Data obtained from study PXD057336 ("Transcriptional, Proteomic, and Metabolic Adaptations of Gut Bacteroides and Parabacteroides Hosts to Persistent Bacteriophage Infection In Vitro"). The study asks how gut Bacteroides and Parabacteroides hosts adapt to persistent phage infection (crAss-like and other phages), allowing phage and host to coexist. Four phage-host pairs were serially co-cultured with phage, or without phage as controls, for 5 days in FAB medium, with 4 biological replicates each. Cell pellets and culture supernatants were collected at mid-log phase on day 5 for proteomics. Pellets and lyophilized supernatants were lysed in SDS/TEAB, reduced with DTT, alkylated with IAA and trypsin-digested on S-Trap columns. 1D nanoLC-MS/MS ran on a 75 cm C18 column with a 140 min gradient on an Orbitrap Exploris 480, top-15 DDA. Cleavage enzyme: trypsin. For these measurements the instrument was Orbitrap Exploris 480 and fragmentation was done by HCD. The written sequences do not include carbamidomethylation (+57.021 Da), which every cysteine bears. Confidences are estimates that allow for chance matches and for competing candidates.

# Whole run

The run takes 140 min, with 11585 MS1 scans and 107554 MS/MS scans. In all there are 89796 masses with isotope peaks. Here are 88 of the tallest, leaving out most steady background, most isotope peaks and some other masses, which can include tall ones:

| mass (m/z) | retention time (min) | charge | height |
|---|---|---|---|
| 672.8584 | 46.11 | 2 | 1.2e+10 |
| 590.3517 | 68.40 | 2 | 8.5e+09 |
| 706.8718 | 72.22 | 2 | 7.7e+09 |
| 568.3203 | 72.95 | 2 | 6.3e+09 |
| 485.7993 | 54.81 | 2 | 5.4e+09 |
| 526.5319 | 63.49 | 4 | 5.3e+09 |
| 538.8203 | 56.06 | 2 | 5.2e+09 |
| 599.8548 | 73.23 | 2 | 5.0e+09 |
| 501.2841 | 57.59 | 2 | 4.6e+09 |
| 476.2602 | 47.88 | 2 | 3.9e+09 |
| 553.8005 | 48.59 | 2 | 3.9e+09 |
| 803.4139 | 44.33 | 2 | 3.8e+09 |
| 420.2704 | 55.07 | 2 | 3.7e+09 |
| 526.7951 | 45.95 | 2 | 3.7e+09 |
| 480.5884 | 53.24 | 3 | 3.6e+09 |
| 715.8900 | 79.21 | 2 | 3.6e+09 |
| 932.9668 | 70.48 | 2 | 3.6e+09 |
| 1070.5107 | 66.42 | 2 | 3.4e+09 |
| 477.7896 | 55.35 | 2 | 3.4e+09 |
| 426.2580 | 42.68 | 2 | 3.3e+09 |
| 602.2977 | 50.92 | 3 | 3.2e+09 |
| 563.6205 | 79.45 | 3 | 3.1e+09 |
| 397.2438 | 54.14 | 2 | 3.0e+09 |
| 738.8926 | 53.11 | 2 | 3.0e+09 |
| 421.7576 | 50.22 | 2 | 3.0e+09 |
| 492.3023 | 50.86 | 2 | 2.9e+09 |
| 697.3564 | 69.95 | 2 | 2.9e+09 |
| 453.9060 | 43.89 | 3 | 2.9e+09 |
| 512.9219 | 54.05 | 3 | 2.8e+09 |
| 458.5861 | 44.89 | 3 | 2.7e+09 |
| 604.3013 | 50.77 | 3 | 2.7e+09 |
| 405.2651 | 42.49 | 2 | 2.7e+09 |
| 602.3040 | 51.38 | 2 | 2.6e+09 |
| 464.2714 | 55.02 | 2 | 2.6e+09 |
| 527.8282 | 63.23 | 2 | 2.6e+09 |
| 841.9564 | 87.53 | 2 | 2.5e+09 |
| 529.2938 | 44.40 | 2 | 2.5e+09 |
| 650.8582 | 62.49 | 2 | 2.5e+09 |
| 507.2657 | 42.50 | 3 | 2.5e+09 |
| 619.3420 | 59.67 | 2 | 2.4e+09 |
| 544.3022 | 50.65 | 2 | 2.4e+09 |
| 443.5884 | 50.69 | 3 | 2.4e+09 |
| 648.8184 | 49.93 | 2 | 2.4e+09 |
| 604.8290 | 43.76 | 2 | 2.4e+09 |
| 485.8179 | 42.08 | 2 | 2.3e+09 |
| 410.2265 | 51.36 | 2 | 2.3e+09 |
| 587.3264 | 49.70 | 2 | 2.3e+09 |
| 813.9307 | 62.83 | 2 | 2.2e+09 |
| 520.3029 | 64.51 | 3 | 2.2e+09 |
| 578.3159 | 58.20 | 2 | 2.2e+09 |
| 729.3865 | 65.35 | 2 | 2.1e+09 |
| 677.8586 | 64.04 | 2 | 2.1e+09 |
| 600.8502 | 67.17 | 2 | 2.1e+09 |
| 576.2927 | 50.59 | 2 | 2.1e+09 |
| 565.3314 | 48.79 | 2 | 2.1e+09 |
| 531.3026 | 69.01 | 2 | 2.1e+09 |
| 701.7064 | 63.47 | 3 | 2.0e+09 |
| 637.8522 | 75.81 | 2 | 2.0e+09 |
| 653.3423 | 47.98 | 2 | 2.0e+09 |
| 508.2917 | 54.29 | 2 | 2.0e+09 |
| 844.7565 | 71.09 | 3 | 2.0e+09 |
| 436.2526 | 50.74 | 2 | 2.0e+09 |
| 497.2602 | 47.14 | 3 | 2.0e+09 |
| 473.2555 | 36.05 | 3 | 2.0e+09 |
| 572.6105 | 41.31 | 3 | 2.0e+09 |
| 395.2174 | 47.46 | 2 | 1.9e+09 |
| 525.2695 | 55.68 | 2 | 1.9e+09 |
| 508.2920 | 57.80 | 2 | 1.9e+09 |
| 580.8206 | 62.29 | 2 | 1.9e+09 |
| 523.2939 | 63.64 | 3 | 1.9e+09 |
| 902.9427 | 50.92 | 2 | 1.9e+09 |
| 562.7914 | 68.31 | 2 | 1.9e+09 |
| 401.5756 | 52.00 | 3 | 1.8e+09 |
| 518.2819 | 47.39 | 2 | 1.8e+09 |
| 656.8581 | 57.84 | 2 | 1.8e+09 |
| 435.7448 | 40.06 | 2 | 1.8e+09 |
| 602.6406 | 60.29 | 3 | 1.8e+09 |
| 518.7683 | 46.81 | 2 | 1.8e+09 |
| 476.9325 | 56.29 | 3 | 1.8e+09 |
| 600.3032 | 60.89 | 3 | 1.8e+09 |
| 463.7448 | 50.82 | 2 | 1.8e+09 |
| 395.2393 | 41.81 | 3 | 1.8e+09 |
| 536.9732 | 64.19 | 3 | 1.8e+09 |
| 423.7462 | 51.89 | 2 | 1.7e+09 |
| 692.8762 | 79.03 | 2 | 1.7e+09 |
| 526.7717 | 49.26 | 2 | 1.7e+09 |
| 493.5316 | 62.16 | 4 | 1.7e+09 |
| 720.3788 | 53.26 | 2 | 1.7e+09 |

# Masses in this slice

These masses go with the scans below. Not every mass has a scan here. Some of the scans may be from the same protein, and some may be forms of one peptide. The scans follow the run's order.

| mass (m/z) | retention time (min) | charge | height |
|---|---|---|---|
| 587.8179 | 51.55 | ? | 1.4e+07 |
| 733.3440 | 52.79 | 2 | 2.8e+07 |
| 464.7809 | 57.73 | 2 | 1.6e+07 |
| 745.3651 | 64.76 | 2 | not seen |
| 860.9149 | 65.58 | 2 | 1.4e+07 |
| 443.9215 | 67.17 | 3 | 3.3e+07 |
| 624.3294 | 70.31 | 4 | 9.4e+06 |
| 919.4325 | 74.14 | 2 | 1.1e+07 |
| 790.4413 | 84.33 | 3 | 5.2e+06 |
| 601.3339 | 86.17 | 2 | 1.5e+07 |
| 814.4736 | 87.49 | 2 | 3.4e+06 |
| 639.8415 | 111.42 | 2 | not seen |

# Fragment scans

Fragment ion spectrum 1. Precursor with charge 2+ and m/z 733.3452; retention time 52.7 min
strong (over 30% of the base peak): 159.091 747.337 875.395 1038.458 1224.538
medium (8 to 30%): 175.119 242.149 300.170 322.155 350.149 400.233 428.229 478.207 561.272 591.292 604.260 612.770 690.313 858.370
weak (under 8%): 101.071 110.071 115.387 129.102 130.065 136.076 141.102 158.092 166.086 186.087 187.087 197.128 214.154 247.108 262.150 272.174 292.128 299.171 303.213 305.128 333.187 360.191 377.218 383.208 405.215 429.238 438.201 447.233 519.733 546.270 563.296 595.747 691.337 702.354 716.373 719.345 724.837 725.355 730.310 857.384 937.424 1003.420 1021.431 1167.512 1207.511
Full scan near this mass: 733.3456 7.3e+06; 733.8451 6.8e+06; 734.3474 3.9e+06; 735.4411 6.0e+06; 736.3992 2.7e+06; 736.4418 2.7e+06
Plausible peptides:
#1 GAIWYQGENNASR, 0.99
Marked peaks:
ion	m/z
y9	1038.458
y8	875.395
y7	747.337
imm W	159.091
y10	1224.538
b3	242.149
b4	428.229
int(WY-CO)	322.155
y8-NH3	858.370
y5	561.272
y10-NH3 2+	604.260
int(IW)	300.170
y1	175.119
a4	400.233
b5	591.292
int(WYQ)	478.207
y6	690.313
int(WY)	350.149
y10 2+	612.770
a5	563.296
y2	262.150
y9-NH3	1021.431
int(IW-CO)	272.174
imm Y	136.076
y8-H2O	857.384
int(YQ)	292.128
parent-NH3 2+	724.837
y3	333.187
y4	447.233
a2	101.071
int(QG)	186.087
y8 2+	438.201
y10-NH3	1207.511
y9 2+	519.733
a3	214.154
b6	719.345
y1-NH3	158.092
y7-NH3	730.310

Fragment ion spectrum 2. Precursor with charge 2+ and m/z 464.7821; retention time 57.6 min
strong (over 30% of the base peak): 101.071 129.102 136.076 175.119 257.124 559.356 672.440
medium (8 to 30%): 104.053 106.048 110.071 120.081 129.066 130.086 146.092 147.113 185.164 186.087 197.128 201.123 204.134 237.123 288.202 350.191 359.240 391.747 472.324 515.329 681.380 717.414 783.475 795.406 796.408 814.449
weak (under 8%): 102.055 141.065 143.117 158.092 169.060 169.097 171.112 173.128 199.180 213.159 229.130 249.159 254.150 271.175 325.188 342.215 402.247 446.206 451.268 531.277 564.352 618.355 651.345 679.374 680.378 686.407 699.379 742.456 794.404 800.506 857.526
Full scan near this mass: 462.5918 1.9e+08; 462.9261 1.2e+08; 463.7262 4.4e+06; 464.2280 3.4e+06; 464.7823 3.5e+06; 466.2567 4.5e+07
Plausible peptides:
#1 AGQLSLAIR, 0.99
Marked peaks:
ion	m/z
y5	559.356
y6	672.440
a2	101.071
b3	257.124
y1	175.119
b2	129.066
int(GQ)	186.087
y4	472.324
y3	359.240
y7-H2O 2+	391.747
int(LS)	201.123
y2	288.202
y7-NH3	783.475
a3	229.130
y8	857.526
int(LS-CO)	173.128
y3-NH3	342.215
y2-NH3	271.175
y1-NH3	158.092
Likely co-fragmented peptide: MDDLIYR/2 at m/z 463.23, with y3 451.268, y4 564.352, y5 679.374, y6 794.404

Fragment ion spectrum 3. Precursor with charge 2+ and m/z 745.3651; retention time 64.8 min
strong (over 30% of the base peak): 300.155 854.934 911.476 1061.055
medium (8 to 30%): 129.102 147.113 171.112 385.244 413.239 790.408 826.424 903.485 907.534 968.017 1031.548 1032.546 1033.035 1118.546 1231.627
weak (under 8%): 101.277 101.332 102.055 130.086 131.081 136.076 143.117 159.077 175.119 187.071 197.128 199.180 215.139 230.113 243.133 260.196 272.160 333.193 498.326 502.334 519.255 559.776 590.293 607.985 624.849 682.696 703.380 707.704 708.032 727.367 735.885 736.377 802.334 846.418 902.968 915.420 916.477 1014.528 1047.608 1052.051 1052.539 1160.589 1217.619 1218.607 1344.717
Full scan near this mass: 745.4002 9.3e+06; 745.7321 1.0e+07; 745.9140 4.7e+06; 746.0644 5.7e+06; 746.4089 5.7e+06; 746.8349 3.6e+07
Plausible peptides:
#1 SANGEQISLAGEWK, 0.99
Marked peaks:
ion	m/z
y7	790.408
y1-H2O	129.102
y8	903.485
y1	147.113
y9	1031.548
imm E	102.055
y5	590.293
y4	519.255
b2	159.077
y2	333.193
y11	1217.619
a2	131.081
y1-NH3	130.086
y6	703.380
y9-NH3	1014.528
y10	1160.589

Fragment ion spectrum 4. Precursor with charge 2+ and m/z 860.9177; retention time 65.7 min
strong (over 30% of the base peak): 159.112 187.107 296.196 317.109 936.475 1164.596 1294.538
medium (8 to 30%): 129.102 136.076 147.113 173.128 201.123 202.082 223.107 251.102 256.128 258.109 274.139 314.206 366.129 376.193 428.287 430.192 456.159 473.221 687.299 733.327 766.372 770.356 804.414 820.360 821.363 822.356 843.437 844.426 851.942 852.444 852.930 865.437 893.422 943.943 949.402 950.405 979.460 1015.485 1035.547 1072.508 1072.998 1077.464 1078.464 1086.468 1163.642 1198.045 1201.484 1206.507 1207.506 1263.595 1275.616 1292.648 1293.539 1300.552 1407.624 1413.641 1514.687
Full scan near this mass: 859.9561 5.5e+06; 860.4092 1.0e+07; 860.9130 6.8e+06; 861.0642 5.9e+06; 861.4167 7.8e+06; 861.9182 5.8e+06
Plausible peptides:
#1 LSLLSEQESPEMSNR as its M+1 isotope, 0.99
Marked peaks:
ion	m/z
y11 isotope	1294.538
b3-H2O	296.196
y6	733.327
y9 isotope	1078.464
y7 isotope	821.363
y11	1293.539
y10 isotope	1207.506
y7	820.360
y8 isotope	950.405
b3	314.206
b2	201.123
y8	949.402
y9	1077.464
y10	1206.507
a2	173.128
b13-H2O	1413.641
y3	376.193

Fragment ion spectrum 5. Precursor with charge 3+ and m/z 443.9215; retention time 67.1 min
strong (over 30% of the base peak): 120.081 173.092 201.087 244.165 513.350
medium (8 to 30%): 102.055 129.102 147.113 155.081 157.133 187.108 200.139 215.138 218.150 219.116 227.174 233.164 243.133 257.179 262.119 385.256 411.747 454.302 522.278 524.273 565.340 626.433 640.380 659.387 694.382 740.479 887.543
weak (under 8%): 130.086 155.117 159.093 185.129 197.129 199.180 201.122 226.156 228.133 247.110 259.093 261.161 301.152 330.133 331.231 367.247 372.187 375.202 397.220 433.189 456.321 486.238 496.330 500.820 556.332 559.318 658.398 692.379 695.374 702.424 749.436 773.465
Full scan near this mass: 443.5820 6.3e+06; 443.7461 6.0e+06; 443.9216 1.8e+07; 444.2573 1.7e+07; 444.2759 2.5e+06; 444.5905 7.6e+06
Plausible peptides:
#1 AEELFNIPIRK, 0.99
Marked peaks:
ion	m/z
y4	513.350
a2	173.092
imm F	120.081
b2	201.087
imm E	102.055
y6	740.479
int(EL-CO)	215.138
int(FN)	262.119
y7	887.543
y1	147.113
int(EL)	243.133
y1-H2O	129.102
y5	626.433
y4 2+	257.179
y9 2+	565.340
y3-NH3 2+	200.139
int(LF-CO)	233.164
int(LFN)	375.202
int(EE)	259.093
y8 2+	500.820
int(NI)	228.133
b3	330.133
y1-NH3	130.086
y9-H2O 2+	556.332
int(PIR)	367.247
int(LF)	261.161

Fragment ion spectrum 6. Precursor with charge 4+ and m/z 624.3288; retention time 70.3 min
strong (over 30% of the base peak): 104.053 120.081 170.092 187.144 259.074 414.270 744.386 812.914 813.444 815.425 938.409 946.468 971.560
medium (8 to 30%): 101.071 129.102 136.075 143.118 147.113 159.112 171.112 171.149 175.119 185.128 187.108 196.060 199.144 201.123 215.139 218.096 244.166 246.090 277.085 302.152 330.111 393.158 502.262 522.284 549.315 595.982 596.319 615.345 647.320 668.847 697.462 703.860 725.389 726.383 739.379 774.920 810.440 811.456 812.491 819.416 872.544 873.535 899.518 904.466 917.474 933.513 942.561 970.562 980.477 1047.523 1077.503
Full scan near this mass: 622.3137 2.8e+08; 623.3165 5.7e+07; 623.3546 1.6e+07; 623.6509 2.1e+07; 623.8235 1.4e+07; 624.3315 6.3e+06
Plausible peptides:
#1 TLSVANTGMAVIIDKGEANDIHPK, 0.90
Marked peaks:
ion	m/z
a2	187.144
imm M	104.053
b10	946.468
b8	744.386
y1-H2O	129.102
y13 2+	725.389
y1	147.113
y12 2+	668.847
int(MAV)	302.152
b2	215.139
y15 2+	810.440
y14 2+	774.920
y2	244.166
y20 2+	1047.523
y9	980.477
b8-H2O	726.383
y17 2+	904.466

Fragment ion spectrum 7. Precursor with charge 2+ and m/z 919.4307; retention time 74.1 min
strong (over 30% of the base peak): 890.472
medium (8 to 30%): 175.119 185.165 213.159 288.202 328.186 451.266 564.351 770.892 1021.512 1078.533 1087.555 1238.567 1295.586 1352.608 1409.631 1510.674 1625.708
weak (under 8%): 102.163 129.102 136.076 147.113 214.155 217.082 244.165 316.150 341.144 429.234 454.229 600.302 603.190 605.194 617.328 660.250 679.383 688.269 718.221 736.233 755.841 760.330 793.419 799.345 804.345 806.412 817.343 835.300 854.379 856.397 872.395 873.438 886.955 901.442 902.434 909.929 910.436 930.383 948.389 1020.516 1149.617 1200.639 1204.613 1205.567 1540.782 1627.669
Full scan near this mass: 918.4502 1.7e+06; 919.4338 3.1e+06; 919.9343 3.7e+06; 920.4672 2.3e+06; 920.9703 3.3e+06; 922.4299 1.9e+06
Plausible peptides:
#1 IVDTGGGCGMPNDLYLR, 0.99
Marked peaks:
ion	m/z
y7	890.472
y9	1078.533
y13	1409.631
a2	185.165
y12	1352.608
y15	1625.708
b2	213.159
y10	1238.567
y11	1295.586
y3	451.266
y8	1021.512
y1	175.119
y4	564.351
b3	328.186
y2	288.202
y14	1510.674
b10	948.389
int(DT)	217.082
b9	817.343
b4	429.234
y7-NH3	873.438
y14 2+	755.841
b10-H2O	930.383
y6	793.419
y15-H2O 2+	804.345
imm Y	136.076
y5	679.383
b9-H2O	799.345
b8	760.330
b7	600.302
int(VDT)	316.150
y16-NH3 2+	854.379

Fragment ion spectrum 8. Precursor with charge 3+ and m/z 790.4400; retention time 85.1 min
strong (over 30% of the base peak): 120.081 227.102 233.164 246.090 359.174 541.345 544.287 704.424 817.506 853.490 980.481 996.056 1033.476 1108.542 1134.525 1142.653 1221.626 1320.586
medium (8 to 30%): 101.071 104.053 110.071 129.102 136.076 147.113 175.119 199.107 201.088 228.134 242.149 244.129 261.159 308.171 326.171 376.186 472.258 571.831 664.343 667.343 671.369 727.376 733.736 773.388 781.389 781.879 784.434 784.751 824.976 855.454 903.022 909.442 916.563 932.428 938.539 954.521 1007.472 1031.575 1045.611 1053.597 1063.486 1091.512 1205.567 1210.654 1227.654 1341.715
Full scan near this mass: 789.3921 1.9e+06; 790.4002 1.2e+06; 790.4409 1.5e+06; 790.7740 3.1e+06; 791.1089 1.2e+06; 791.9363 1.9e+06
Plausible peptides:
#1 AEIQGDKIVVSSPEVLYPVAVR, 0.90
Marked peaks:
ion	m/z
y5	541.345
y7	817.506
y10	1142.653
y8	916.563
y10 2+	571.831
b9	954.521
int(PEV)	326.171
b10	1053.597
b12	1227.654
b8	855.454
imm Q	101.071
imm Y	136.076
b14 2+	727.376
b2	201.088
y9	1045.611
y1	175.119
parent-H2O 3+	784.434
parent-NH3 3+	784.751
Likely co-fragmented peptide: MNIIQAQNPFFEK/2 at m/z 790.40, with y1 147.113, b2 246.090, b3 359.174, b4 472.258, y5 667.343, y6 781.389, y7 909.442, y8 980.481, y9 1108.542, y10 1221.626

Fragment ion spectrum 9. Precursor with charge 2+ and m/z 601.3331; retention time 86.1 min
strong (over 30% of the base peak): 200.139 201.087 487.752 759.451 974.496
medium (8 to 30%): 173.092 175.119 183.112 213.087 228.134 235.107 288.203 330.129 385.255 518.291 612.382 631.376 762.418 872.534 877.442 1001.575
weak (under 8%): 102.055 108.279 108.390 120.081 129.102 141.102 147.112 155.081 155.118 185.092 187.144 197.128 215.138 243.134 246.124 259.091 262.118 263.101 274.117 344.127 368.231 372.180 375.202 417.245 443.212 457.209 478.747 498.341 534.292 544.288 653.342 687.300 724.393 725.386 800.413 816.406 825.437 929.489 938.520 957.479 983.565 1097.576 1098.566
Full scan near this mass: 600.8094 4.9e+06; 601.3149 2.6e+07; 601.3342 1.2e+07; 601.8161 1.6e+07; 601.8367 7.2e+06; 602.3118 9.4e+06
Relative to scan 5, this peptide measures about 128.09 Da lighter. The peaks in common include that scan's b2 and b3. Moved by the same mass: scan 5's y4 to 385.255 (y3 here), y5 to 498.341 (y4 here), y6 to 612.382 (y5 here), y7 to 759.451 (y6 here).
Plausible peptides:
#1 AEELFNIPIR, 0.99
Marked peaks:
ion	m/z
y6	759.451
b2	201.087
y3	385.255
y8	1001.575
y5	612.382
a2	173.092
b3	330.129
y7	872.534
y1	175.119
y2	288.203
imm F	120.081
imm E	102.055
y4	498.341
b4	443.212
y3-NH3	368.231
y8-H2O	983.565
b6-NH3	687.300
int(LFN)	375.202
Likely co-fragmented peptide: NLPDMLTELR/2 at m/z 601.31, with b2 228.134, y3 417.245, y4 518.291, y5 631.376, y6 762.418, y7 877.442, y8 974.496

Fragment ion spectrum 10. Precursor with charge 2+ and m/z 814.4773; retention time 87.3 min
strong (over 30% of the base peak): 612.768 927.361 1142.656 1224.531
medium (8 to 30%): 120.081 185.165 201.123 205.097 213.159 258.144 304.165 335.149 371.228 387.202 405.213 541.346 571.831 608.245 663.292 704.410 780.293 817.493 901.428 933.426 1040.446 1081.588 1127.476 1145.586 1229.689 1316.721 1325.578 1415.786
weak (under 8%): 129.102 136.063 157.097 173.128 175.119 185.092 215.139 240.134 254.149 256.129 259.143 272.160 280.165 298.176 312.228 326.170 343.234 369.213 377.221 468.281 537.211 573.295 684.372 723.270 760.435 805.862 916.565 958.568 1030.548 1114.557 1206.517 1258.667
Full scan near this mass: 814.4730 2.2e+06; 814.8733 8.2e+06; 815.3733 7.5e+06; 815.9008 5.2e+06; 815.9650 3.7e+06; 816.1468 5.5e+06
Against scan 8, this peptide measures about 741.36 Da lighter. The peaks in common include scan 8's y1, y5, y7, y8, y10 and y10 2+. Moved by the same mass: that scan's b9 to 213.159 (b2 here).
Plausible peptides:
#1 IVVSSPEVLYPVAVR, 0.99
Marked peaks:
ion	m/z
y10	1142.656
b2	213.159
y12	1316.721
a2	185.165
y7	817.493
y6	704.410
y5	541.346
y13	1415.786
y11	1229.689
y10 2+	571.831
b3	312.228
y8	916.565
y1	175.119
b5-H2O	468.281
int(PEV)	326.170
Likely co-fragmented peptide: FGVTPSIFGDASDCR/2 at m/z 814.87, with b2 205.097, b3 304.165, y2 335.149, b4 405.213, y4 537.211, y5 608.245, y6 723.270, y7 780.293, y8 927.361, y9 1040.446, y10 1127.476, y11 1224.531, y12 1325.578

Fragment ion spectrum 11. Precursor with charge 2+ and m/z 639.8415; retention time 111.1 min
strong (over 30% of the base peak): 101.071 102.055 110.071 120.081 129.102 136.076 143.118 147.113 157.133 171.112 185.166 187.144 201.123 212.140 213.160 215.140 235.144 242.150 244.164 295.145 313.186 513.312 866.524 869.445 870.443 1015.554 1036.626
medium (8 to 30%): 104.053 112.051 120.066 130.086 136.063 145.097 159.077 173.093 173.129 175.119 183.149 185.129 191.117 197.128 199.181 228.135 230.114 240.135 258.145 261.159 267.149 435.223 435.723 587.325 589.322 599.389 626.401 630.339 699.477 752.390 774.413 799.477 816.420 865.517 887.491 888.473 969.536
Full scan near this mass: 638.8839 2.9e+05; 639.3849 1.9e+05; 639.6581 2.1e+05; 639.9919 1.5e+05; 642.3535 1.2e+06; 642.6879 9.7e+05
Plausible peptides: unassigned

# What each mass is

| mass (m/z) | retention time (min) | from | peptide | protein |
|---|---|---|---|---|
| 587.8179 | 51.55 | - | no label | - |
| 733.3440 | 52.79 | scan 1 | GAIWYQGENNASR | 9-O-acetylesterase (A0AB37MEN0) |
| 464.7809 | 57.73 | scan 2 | AGQLSLAIR | 9-O-acetylesterase (A0AB37MEN0) |
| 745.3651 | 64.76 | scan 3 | SANGEQISLAGEWK | 9-O-acetylesterase (A0AB37MEN0) |
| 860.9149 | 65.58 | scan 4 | LSLLSEQESPEMSNR as its M+1 isotope | Transposase (A0A415MZW2) |
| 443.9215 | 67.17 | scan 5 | AEELFNIPIRK | Transposase (A0A415MZW2) |
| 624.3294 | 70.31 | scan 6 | TLSVANTGMAVIIDKGEANDIHPK | 9-O-acetylesterase (A0AB37MEN0) |
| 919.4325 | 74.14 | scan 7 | IVDTGGGCGMPNDLYLR | 9-O-acetylesterase (A0AB37MEN0) |
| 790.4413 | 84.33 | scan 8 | AEIQGDKIVVSSPEVLYPVAVR | 9-O-acetylesterase (A0AB37MEN0) |
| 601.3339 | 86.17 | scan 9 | AEELFNIPIR | Transposase (A0A415MZW2) |
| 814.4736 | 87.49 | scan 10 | IVVSSPEVLYPVAVR | 9-O-acetylesterase (A0AB37MEN0) |
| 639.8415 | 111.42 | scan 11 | no label | - |

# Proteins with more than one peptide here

- Scans 1, 2, 3, 6, 7, 8 and 10: 7 peptides of 9-O-acetylesterase (DWZ32_09890, A0AB37MEN0, Bacteroides intestinalis). These scans cover residues 352-391, 433-445, 500-523 and 598-619 of its 652 residues.
- Scans 4, 5 and 9: 3 peptides of Transposase (DWX27_24315, A0A415MZW2, Bacteroides intestinalis). These scans cover residues 56-70 and 110-120 of its 126 residues.